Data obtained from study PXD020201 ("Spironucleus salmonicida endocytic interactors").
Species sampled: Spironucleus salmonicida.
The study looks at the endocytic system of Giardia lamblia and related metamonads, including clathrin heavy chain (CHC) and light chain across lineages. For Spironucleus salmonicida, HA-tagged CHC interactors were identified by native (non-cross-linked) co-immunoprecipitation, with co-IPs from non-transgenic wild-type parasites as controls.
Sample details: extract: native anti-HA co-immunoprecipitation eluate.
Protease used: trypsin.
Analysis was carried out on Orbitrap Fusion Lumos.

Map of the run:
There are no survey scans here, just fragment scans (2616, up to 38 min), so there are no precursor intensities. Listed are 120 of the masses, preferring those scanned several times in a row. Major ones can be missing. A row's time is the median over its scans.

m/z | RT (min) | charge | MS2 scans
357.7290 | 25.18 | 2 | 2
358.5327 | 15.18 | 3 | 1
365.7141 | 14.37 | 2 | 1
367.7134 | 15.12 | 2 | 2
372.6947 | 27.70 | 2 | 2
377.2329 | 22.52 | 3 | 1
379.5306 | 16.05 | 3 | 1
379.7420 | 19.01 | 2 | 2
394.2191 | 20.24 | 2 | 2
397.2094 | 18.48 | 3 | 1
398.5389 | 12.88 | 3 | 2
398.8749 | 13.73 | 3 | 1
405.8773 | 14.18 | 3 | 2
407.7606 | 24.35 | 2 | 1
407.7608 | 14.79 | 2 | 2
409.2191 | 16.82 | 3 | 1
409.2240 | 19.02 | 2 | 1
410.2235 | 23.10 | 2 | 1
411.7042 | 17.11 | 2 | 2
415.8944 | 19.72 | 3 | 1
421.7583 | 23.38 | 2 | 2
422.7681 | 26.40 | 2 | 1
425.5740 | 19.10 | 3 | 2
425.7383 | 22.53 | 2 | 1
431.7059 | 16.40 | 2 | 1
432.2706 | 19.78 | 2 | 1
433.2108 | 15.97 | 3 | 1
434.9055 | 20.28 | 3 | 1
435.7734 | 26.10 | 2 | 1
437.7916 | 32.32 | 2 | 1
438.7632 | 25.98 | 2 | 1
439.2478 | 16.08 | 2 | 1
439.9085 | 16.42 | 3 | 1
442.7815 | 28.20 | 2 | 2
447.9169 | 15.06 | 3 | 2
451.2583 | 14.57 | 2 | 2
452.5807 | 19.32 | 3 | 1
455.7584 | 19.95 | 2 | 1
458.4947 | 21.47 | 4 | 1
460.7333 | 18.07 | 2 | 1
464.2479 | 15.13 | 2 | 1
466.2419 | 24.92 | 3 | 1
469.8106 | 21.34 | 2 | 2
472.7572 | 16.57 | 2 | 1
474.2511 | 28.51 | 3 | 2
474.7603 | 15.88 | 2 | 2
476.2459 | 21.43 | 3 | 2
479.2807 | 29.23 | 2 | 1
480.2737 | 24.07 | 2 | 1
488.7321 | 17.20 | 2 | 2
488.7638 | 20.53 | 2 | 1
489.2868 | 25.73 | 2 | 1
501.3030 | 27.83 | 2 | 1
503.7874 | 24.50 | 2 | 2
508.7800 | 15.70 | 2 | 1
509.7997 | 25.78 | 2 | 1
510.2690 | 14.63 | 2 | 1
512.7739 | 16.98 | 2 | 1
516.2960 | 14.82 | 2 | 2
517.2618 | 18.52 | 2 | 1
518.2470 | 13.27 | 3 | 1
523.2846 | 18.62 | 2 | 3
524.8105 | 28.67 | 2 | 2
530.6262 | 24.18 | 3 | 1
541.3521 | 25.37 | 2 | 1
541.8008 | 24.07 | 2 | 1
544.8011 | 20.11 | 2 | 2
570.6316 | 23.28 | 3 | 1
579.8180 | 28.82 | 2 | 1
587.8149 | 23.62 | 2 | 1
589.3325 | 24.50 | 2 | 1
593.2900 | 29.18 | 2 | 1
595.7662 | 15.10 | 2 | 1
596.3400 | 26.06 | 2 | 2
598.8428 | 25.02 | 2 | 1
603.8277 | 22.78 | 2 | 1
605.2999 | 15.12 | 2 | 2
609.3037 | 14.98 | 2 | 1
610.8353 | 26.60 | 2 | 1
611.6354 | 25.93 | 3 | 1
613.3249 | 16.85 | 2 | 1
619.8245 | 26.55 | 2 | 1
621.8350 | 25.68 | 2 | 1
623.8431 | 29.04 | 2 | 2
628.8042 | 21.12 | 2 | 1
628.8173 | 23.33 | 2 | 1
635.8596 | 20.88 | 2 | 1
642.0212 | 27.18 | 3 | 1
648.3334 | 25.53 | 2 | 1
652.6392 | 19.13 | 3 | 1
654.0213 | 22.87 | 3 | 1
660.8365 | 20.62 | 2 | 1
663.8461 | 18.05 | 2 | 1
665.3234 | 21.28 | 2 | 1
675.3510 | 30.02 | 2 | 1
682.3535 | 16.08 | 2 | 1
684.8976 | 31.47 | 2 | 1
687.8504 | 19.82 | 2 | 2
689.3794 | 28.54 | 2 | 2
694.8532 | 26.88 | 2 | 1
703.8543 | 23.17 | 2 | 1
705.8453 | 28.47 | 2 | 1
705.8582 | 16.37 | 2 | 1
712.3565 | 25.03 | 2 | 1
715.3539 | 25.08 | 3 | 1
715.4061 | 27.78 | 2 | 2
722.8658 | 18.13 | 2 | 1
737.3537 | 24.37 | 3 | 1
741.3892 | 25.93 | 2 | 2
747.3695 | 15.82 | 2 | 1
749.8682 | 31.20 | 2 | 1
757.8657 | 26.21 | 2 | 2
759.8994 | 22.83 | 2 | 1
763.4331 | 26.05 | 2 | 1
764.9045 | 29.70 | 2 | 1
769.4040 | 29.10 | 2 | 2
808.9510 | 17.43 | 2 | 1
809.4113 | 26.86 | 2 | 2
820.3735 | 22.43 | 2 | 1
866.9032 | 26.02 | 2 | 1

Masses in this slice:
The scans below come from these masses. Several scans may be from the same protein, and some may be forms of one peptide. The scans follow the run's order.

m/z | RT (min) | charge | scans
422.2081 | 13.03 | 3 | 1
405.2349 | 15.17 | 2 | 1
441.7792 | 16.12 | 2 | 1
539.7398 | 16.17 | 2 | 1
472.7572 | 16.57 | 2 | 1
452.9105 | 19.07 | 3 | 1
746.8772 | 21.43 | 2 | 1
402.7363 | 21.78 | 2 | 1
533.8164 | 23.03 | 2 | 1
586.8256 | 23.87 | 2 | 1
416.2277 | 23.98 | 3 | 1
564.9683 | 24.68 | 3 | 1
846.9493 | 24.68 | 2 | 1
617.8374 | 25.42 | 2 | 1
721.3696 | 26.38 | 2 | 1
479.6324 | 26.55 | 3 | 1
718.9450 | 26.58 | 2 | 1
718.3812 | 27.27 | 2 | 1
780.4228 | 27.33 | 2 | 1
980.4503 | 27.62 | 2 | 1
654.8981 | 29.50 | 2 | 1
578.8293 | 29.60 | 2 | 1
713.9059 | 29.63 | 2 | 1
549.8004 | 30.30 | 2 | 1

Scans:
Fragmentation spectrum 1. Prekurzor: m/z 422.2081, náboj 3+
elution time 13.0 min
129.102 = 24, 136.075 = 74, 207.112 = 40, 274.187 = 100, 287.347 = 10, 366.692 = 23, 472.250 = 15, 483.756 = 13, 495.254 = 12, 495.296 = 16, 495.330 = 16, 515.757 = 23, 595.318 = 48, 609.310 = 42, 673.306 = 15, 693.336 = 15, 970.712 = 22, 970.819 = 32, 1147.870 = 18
Top candidate: AYTQKHM(ox)DVR
Confidence: good, 90%
Explained peaks:
y2 +VR	274.187
y5 +HM(ox)D	673.306
y8^2+ +TQK	515.757
y4-64	472.250
y5-64	609.310
y8-64^2+	483.756
a2	207.112
imm. Y	136.075

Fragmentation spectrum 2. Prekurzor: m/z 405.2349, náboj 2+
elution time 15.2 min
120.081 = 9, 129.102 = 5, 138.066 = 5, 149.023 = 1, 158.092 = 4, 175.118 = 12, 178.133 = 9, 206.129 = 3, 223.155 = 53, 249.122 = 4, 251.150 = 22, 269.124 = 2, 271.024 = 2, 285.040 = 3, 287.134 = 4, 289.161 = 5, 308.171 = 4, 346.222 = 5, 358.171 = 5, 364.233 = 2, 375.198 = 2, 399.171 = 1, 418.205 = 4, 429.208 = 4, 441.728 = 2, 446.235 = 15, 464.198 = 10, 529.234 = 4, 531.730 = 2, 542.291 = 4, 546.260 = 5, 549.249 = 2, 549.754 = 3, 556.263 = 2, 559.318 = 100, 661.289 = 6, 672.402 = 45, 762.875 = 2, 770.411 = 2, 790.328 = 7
Top candidate: HILAAER
Confidence: firm, 99%
Explained peaks:
y1 +R	175.118
y3 +AE	375.198
y4 +A	446.235
y5 +L	559.318
y6 +I	672.402
b2 +HI	251.150
b3 +L	364.233
y1-17	158.092
y2-17	287.134
y3-17	358.171
y4-17	429.208
y5-17	542.291
b3-18	346.222
a2	223.155

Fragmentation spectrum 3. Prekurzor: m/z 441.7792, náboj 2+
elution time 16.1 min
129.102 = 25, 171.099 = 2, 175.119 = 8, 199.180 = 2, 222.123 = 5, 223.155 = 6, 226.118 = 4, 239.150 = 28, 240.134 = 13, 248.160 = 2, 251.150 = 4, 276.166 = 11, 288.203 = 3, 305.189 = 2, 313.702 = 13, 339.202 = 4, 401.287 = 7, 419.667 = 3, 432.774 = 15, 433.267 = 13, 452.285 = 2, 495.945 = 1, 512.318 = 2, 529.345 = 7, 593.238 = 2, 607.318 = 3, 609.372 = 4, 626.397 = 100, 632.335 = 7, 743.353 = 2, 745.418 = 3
Top candidate: QKPQLIR
Confidence: good, 95%
Explained peaks:
y1 +R	175.119
y2 +I	288.203
y3 +L	401.287
y4 +Q	529.345
y5 +P	626.397
y5^2+	313.702
y4-17	512.318
y5-17	609.372
y5-17^2+	305.189
b2-18	239.150
b2-17	240.134
precursor-18^2+	432.774
precursor-17^2+	433.267
int. PQ	226.118
int. PQL	339.202
int. PQLI	452.285

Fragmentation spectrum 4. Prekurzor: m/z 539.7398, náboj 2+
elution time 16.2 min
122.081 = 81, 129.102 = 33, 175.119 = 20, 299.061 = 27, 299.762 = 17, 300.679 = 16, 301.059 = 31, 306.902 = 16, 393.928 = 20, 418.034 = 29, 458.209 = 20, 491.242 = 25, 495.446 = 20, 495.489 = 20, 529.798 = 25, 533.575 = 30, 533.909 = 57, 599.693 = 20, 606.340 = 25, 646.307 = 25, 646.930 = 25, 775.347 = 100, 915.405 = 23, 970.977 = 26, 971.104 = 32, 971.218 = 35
Top candidate: VGM(ox)ENGNWR
Confidence: good, 90%
Explained peaks:
y1 +R	175.119
y5	646.307
y6 +E	775.347
y3-17	458.209
y8-64	915.405
a2	129.102

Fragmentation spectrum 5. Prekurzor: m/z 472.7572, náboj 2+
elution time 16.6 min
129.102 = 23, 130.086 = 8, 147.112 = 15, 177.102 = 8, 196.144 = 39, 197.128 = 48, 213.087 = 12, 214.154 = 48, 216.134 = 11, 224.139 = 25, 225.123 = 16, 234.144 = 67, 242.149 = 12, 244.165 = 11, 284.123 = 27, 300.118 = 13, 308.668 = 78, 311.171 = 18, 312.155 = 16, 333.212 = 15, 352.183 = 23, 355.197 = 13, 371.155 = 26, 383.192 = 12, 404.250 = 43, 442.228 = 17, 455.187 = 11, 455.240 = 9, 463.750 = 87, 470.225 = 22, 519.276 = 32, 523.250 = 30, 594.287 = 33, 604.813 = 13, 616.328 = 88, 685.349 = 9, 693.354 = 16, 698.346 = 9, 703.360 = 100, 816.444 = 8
Top candidate: QLSPDAVSK
Confidence: firm, 99%
Explained peaks:
y1 +K	147.112
y2 +S	234.144
y3 +V	333.212
y4 +A	404.250
y5 +D	519.276
y6 +P	616.328
y6^2+	308.668
y7 +S	703.360
y7^2+	352.183
y8 +L	816.444
b2 +QL	242.149
y1-18	129.102
y1-17	130.086
y2-18	216.134
y7-18	685.349
b2-18	224.139
b2-17	225.123
b3-18	311.171
b3-17	312.155
b5-18	523.250
b6-18	594.287
b7-18	693.354
a2	214.154
precursor-18^2+	463.750
int. PD	213.087
int. PDA	284.123
int. SPD	300.118
int. SPDA	371.155
int. PDAV	383.192
int. PDAVS	470.225

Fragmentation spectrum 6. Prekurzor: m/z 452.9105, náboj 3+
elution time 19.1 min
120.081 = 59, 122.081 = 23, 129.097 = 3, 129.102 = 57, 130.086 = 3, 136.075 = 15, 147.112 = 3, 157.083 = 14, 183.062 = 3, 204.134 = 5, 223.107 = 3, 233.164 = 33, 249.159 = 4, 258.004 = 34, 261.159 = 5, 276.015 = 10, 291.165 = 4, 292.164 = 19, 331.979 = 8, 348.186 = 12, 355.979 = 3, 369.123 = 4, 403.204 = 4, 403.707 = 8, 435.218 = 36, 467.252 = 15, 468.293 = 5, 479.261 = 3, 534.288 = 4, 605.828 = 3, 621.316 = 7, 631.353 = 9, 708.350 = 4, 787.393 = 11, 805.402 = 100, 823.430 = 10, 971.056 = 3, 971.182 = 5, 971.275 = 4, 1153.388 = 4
Top candidate: FLYKPSSVSGSGK
Confidence: firm, 99%
Explained peaks:
y1 +K	147.112
y2 +G	204.134
y3 +S	291.165
y4 +G	348.186
y5 +S	435.218
y6 +V	534.288
y7 +S	621.316
y8 +S	708.350
y9 +P	805.402
y9^2+	403.204
y10^2+ +K	467.252
b2 +FL	261.159
b7	823.430
y1-18	129.102
y1-17	130.086
y9-18	787.393
b5-18	631.353
b7-17^2+	403.707
a2	233.164
int. YK	292.164
imm. F	120.081
imm. Y	136.075

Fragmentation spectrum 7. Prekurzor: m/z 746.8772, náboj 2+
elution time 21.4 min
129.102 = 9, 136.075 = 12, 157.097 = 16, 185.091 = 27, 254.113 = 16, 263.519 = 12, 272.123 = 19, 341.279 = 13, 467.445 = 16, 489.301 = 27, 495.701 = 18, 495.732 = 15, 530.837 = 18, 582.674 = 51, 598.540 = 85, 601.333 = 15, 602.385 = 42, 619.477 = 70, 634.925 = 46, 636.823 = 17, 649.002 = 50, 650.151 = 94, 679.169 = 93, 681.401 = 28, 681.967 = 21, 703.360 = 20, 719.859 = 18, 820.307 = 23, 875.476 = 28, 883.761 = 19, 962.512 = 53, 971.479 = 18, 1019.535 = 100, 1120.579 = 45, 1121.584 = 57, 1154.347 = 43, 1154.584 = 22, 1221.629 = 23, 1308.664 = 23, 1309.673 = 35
Top candidate: SPSTTGSGSLEGALTK
Confidence: firm, 98%
Explained peaks:
y5	489.301
y9	875.476
y10 +S	962.512
y11 +G	1019.535
y12 +T	1120.579
y13 +T	1221.629
y14 +S	1308.664
y15^2+ +P	703.360
b2 +SP	185.091
b3 +S	272.123
y1-18	129.102
b3-18	254.113
a2	157.097
y12 iso1	1121.584
y14 iso1	1309.673

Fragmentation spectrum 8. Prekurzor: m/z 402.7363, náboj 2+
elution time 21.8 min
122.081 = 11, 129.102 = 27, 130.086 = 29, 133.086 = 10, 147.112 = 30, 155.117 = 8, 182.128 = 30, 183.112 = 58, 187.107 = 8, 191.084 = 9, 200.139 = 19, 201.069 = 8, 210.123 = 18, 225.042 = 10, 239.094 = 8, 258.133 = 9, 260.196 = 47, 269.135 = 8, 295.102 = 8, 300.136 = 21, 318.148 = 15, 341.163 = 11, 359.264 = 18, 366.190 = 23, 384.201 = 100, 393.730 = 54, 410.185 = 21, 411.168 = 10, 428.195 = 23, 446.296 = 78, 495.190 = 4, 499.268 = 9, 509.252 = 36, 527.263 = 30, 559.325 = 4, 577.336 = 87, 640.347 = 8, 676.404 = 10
Top candidate: QVMSVLK
Confidence: firm, 99%
Explained peaks:
y1 +K	147.112
y2 +L	260.196
y3 +V	359.264
y4 +S	446.296
y5 +M	577.336
y6 +V	676.404
y1-18	129.102
y1-17	130.086
y5-18	559.325
b2-18	210.123
b3-18	341.163
b4-18	428.195
b5-18	527.263
b6-18	640.347
a2	200.139
precursor-18^2+	393.730
int. SV	187.107
int. VMS-18	300.136
int. VMS	318.148

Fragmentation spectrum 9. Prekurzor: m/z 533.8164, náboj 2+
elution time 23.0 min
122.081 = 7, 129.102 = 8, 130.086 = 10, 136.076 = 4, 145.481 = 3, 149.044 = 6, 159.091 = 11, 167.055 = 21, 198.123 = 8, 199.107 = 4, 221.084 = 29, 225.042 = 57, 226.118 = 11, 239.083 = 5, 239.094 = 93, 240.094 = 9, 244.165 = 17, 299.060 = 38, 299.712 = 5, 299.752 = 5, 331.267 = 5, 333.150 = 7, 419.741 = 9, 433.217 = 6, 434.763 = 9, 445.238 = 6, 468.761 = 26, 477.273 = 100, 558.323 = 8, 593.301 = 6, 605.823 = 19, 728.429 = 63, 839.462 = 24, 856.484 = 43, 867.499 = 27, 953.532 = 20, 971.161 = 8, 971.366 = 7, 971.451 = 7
Top candidate: IPQGLLSNPK
Confidence: firm, 99%
Explained peaks:
y2 +PK	244.165
y4 +SN	445.238
y5 +L	558.323
y7 +GL	728.429
y8 +Q	856.484
y9 +P	953.532
y9^2+	477.273
y1-18	129.102
y1-17	130.086
y8-17	839.462
y8-18^2+	419.741
y9-17^2+	468.761
int. PQ-28	198.123
int. PQ	226.118

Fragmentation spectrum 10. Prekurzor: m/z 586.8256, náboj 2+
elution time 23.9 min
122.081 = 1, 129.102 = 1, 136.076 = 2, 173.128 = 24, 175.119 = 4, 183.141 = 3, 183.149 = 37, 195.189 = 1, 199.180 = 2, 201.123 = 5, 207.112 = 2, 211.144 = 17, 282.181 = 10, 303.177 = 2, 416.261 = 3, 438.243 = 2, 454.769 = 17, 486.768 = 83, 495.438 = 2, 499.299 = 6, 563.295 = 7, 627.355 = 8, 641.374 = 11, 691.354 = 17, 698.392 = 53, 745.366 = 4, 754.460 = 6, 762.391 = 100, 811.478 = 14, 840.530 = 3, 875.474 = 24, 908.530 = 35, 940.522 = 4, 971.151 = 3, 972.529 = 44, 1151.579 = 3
Top candidate: SIPIAQM(ox)LQR
Confidence: firm, 99%
Explained peaks:
y1 +R	175.119
y2 +Q	303.177
y3 +L	416.261
y4 +M(ox)	563.295
y5 +Q	691.354
y6 +A	762.391
y7 +I	875.474
y7^2+	438.243
y8 +P	972.529
y8^2+	486.768
b2 +SI	201.123
y4-64	499.299
y5-64	627.355
y6-64	698.392
y6-17	745.366
y7-64	811.478
y8-64	908.530
y8-64^2+	454.769
a2	173.128
int. IP-28	183.149
int. IP	211.144
int. PIA	282.181

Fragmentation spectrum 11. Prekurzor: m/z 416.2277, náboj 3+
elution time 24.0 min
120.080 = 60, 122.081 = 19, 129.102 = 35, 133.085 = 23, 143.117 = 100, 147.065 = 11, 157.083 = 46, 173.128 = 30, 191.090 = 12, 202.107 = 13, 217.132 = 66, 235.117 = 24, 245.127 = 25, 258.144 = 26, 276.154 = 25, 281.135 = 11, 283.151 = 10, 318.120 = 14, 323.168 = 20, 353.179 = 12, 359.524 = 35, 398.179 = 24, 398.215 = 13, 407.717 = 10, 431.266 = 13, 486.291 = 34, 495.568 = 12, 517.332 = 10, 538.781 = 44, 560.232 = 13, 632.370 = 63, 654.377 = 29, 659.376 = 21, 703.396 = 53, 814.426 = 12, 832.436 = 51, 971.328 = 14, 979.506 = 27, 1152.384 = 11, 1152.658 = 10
Top candidate: GIPFEGELKEK
Confidence: firm, 99%
Explained peaks:
y2 +EK	276.154
y4 +LK	517.332
y6 +GE	703.396
y7 +E	832.436
y8 +F	979.506
y9^2+ +P	538.781
y9^3+	359.524
y1-18	129.102
y2-18	258.144
y7-18	814.426
y7-18^2+	407.717
a2	143.117
int. PFEGE	560.232
imm. F	120.080

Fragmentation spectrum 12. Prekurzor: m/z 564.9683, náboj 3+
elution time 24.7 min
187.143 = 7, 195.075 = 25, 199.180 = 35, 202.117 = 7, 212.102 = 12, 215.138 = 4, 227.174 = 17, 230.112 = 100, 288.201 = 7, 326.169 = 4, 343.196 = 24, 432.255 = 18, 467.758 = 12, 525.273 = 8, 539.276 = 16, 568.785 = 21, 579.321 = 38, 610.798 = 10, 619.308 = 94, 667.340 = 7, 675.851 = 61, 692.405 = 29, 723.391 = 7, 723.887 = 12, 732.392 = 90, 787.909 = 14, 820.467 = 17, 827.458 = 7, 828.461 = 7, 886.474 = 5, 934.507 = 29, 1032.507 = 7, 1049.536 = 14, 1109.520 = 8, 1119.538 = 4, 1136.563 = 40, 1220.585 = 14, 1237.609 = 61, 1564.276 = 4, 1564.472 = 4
Top candidate: TQLITSDNQLFREK
Confidence: firm, 99%
Explained peaks:
y3 +REK	432.255
y4 +F	579.321
y5 +L	692.405
y6 +Q	820.467
y7 +N	934.507
y7^2+	467.758
y8 +D	1049.536
y8^2+	525.273
y9 +S	1136.563
y9^2+	568.785
y10 +T	1237.609
y10^2+	619.308
y11^2+ +I	675.851
y12^2+ +L	732.392
b2 +TQ	230.112
b3 +L	343.196
y8-17	1032.507
y9-17	1119.538
y10-17	1220.585
y10-17^2+	610.798
y11-17^2+	667.340
y12-18^2+	723.391
y13-17^2+	787.909
b2-18	212.102
b3-17	326.169
a2	202.117
int. IT-28	187.143
int. LI-28	199.180
int. IT	215.138
int. LI	227.174
y12-18^2+ iso1	723.887

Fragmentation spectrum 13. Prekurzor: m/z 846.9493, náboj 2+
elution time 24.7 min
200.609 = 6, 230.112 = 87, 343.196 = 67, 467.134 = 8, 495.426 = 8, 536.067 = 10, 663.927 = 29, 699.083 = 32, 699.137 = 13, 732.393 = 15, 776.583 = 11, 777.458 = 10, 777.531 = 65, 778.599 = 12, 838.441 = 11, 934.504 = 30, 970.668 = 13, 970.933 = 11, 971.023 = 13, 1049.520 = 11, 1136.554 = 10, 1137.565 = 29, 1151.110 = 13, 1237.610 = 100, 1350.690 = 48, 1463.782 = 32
The same neutral mass as scan 12, in a different charge state and at about the same time. The peaks in common include scan 12's b2, b3, y7, y9, y10 and y12^2+.
Top candidate: TQLITSDNQLFREK
Confidence: good, 90%
Explained peaks:
y7	934.504
y9 +SD	1136.554
y10 +T	1237.610
y11 +I	1350.690
y12 +L	1463.782
y12^2+	732.393
b2 +TQ	230.112
b3 +L	343.196

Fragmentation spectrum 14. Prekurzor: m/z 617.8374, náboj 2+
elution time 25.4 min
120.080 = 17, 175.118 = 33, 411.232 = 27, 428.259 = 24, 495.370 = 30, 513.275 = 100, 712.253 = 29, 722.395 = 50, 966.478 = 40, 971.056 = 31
Top candidate: LRQDFFPGVR
Confidence: good, 90%
Explained peaks:
y1 +R	175.118
y4 +PGV	428.259
y6 +FF	722.395
b4	513.275
y4-17	411.232
imm. F	120.080

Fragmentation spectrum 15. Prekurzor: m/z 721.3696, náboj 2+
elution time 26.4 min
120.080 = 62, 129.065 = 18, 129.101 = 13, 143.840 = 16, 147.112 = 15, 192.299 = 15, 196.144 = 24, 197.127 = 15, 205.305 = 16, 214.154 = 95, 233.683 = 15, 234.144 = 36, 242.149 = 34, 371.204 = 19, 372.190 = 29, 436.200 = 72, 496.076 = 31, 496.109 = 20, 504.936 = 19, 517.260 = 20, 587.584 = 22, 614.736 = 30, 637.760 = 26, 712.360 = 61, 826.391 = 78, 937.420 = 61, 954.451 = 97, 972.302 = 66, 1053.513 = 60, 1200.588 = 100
Top candidate: QIFVQNYISDSK
Confidence: firm, 99%
Explained peaks:
y1 +K	147.112
y2 +S	234.144
y4 +SD	436.200
y6 +YI	712.360
y7 +N	826.391
y8 +Q	954.451
y9 +V	1053.513
y10 +F	1200.588
b2 +QI	242.149
y1-18	129.101
y8-17	937.420
b3-18	371.204
b3-17	372.190
a2	214.154
imm. F	120.080

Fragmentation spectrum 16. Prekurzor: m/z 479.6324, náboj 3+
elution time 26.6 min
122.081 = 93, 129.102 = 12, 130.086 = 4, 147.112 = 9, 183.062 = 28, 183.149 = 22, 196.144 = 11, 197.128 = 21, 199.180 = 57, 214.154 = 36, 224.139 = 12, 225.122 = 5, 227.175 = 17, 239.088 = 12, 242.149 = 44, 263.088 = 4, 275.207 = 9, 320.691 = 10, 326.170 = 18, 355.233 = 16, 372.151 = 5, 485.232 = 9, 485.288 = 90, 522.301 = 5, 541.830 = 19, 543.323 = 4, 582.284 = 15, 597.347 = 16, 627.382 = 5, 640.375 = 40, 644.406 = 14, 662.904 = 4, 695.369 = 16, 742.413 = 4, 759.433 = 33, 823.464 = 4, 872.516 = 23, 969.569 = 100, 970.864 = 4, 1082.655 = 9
Top candidate: ILQLPIDQQIKK
Confidence: firm, 99%
Explained peaks:
y1 +K	147.112
y2 +K	275.207
y5 +QQI	644.406
y6 +D	759.433
y7 +I	872.516
y8 +P	969.569
y8^2+	485.288
y9 +L	1082.655
y9^2+	541.830
b2 +IL	227.175
b3 +Q	355.233
y1-18	129.102
y1-17	130.086
y5-17	627.382
y6-17	742.413
y10-17^2+	597.347
a2	199.180
int. LQ-28	214.154
int. LQ	242.149
int. PID	326.170
int. DQQ	372.151
int. IDQQ	485.232
int. PIDQQ	582.284
int. PIDQQI	695.369

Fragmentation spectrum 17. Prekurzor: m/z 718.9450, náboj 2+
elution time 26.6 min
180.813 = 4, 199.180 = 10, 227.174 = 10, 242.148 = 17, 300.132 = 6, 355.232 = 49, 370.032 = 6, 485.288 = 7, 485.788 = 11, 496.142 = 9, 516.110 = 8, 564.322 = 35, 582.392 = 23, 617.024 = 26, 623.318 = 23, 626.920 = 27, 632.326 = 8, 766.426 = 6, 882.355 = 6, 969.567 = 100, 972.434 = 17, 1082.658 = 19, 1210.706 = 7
The same neutral mass as scan 16, in a different charge state and at about the same time. Shared peaks include scan 16's b2, b3, y8, y8^2+ and y9.
Top candidate: ILQLPIDQQIKK
Confidence: good, 90%
Explained peaks:
y8	969.567
y8^2+	485.288
y9 +L	1082.658
y10 +Q	1210.706
b2 +IL	227.174
b3 +Q	355.232
a2	199.180
int. LQ	242.148

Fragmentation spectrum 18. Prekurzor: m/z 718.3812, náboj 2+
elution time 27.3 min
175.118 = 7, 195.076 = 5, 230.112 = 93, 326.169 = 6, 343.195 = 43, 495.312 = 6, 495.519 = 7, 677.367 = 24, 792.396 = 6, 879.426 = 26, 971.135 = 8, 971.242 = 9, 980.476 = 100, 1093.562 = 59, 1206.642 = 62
Compared with scan 12, the neutral mass is about 257.14 Da lighter. Recurring here: scan 12's b2 and b3. Shifted by that mass: scan 12's y3 to 175.118 (y1 here), y7 to 677.367 (y5 here), y8 to 792.396 (y6 here), y9 to 879.426 (y7 here), y10 to 980.476 (y8 here).
Top candidate: TQLITSDNQLFR
Confidence: firm, 99%
Explained peaks:
y1 +R	175.118
y5	677.367
y6 +D	792.396
y7 +S	879.426
y8 +T	980.476
y9 +I	1093.562
y10 +L	1206.642
b2 +TQ	230.112
b3 +L	343.195
b3-17	326.169

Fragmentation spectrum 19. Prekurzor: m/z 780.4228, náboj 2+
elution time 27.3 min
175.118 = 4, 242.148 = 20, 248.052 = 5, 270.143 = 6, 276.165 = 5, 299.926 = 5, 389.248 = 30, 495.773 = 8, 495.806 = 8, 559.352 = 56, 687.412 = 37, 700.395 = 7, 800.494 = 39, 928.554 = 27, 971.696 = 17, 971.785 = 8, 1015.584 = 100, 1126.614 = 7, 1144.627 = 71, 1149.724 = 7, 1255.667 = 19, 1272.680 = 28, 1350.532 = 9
Top candidate: SSIQESQLQGILTR
Confidence: firm, 99%
Explained peaks:
y1 +R	175.118
y2 +T	276.165
y3 +L	389.248
y5 +GI	559.352
y6 +Q	687.412
y7 +L	800.494
y8 +Q	928.554
y9 +S	1015.584
y10 +E	1144.627
y11 +Q	1272.680
y10-18	1126.614
y11-17	1255.667
b3-18	270.143
int. IQ	242.148

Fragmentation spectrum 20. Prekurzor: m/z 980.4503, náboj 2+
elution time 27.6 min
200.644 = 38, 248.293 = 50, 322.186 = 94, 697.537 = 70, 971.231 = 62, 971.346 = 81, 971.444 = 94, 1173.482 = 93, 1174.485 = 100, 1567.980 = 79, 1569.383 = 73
Top candidate: MAQPLFVEGM(ox)SNTTDFR
Confidence: tentative, 60%
Explained peaks:
y2 +FR	322.186
y10	1173.482
precursor-18^2+	971.444
y10 iso1	1174.485

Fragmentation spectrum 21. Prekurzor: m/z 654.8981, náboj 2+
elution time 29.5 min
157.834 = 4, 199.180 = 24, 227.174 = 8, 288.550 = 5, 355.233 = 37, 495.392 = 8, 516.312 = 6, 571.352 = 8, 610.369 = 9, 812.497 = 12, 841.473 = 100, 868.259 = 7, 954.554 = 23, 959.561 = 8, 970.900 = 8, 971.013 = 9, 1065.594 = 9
Against scan 16, this peptide measures about 128.09 Da lighter. The peaks in common include scan 16's b2 and b3. Moved by the same mass: that scan's y5 to 516.312 (y4 here), y8 to 841.473 (y7 here), y9 to 954.554 (y8 here).
Top candidate: ILQLPIDQQIK
Confidence: good, 90%
Explained peaks:
y4	516.312
y7 +PID	841.473
y8 +L	954.554
b2 +IL	227.174
b3 +Q	355.233
y9-17	1065.594
a2	199.180

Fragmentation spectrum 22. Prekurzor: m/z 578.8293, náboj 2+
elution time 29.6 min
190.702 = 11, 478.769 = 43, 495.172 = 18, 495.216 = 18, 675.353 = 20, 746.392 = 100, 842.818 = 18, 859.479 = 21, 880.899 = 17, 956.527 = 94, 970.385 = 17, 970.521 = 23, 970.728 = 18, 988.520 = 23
Compared with scan 10, the neutral mass is about 15.99 Da lighter. Moved by the same mass, divided by the ion's charge: scan 10's y5 to 675.353, y6 to 746.392, y7 to 859.479, y8 to 956.527, y8^2+ to 478.769.
Top candidate: SIPIAQMLQR
Confidence: good, 90%
Explained peaks:
y5	675.353
y6 +A	746.392
y7 +I	859.479
y8 +P	956.527
y8^2+	478.769

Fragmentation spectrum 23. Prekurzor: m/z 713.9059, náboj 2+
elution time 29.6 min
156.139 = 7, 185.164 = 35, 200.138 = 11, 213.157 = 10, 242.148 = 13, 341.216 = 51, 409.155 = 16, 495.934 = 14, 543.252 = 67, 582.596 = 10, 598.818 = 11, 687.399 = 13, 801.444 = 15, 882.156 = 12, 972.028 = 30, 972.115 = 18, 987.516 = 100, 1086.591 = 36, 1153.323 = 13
Top candidate: VLQVWNANIIEK
Confidence: good, 90%
Explained peaks:
y6	687.399
y7 +N	801.444
y8 +W	987.516
y9 +V	1086.591
b2 +VL	213.157
b3 +Q	341.216
y10-18^2+	598.818
a2	185.164
int. LQ	242.148

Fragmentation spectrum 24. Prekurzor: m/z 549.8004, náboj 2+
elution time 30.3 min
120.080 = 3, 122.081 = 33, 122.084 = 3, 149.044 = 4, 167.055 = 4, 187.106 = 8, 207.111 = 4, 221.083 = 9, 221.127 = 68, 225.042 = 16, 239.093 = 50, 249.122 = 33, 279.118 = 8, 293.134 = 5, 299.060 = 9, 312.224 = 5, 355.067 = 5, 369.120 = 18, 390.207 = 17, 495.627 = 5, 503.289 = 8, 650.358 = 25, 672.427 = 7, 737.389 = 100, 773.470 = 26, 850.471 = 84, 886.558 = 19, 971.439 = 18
Top candidate: TFISFISQR
Confidence: firm, 99%
Explained peaks:
y3 +SQR	390.207
y4 +I	503.289
y5 +F	650.358
y6 +S	737.389
y7 +I	850.471
b2 +TF	249.122
a2	221.127
imm. F	120.080

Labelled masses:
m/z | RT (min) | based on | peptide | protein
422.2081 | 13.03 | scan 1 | AYTQKHM(ox)DVR | PPi-type phosphoenolpyruvate carboxykinase lobe 2 domain-containing protein (A0A9P8LLR9)
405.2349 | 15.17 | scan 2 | HILAAER | PPi-type phosphoenolpyruvate carboxykinase lobe 2 domain-containing protein (A0A9P8LLR9)
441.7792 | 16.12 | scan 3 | QKPQLIR | Uncharacterized protein (V6LX95)
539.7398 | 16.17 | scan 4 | VGM(ox)ENGNWR | PPi-type phosphoenolpyruvate carboxykinase lobe 2 domain-containing protein (A0A9P8LLR9)
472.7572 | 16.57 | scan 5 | QLSPDAVSK | Uncharacterized protein (V6LX95)
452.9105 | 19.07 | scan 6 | FLYKPSSVSGSGK | PPi-type phosphoenolpyruvate carboxykinase lobe 2 domain-containing protein (A0A9P8LLR9)
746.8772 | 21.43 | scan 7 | SPSTTGSGSLEGALTK | PPi-type phosphoenolpyruvate carboxykinase lobe 2 domain-containing protein (A0A9P8LLR9)
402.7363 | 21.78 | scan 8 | QVMSVLK | Uncharacterized protein (V6LX95)
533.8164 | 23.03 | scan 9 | IPQGLLSNPK | PPi-type phosphoenolpyruvate carboxykinase lobe 2 domain-containing protein (A0A9P8LLR9)
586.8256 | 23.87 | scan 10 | SIPIAQM(ox)LQR | Uncharacterized protein (V6LYB5)
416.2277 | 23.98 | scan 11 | GIPFEGELKEK | Uncharacterized protein (V6LX95)
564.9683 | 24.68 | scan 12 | TQLITSDNQLFREK | Uncharacterized protein (V6LX95)
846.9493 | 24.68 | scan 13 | TQLITSDNQLFREK | Uncharacterized protein (V6LX95)
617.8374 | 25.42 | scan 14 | LRQDFFPGVR | PPi-type phosphoenolpyruvate carboxykinase lobe 2 domain-containing protein (A0A9P8LLR9)
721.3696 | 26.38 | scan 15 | QIFVQNYISDSK | Uncharacterized protein (V6LYB5)
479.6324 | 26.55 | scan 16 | ILQLPIDQQIKK | Uncharacterized protein (V6LX95)
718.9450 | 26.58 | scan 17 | ILQLPIDQQIKK | Uncharacterized protein (V6LX95)
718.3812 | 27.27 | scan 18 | TQLITSDNQLFR | Uncharacterized protein (V6LX95)
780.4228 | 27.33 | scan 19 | SSIQESQLQGILTR | Uncharacterized protein (V6LX95)
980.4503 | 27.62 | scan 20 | MAQPLFVEGM(ox)SNTTDFR (uncertain) | Uncharacterized protein (V6LX95), if the peptide is right
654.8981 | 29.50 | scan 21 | ILQLPIDQQIK | Uncharacterized protein (V6LX95)
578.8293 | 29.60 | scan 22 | SIPIAQMLQR | Uncharacterized protein (V6LYB5)
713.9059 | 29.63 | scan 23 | VLQVWNANIIEK | Uncharacterized protein (V6LX95)
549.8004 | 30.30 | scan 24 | TFISFISQR | Uncharacterized protein (V6LX95)

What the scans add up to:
- Scans 1, 2, 4, 6, 7, 9 and 14: 7 peptides of PPi-type phosphoenolpyruvate carboxykinase lobe 2 domain-containing protein (SS50377_28347, A0A9P8LLR9). These scans cover residues 152-161, 243-252, 538-550, 607-613, 698-706, 710-719 and 947-962 of its 1215 residues.
- Scans 3, 5, 8, 11, 12, 13, 16, 17, 18, 19, 21, 23 and 24: 11 peptides of Uncharacterized protein (SS50377_10976, V6LX95). These scans cover residues 217-228, 231-241, 306-321, 359-384, 388-401, 626-634 and 646-652 of its 724 residues. Scan 20 may belong here too.
- Scans 10, 15 and 22: 2 peptides of Uncharacterized protein (SS50377_14368, V6LYB5). These scans cover residues 247-268 of its 672 residues.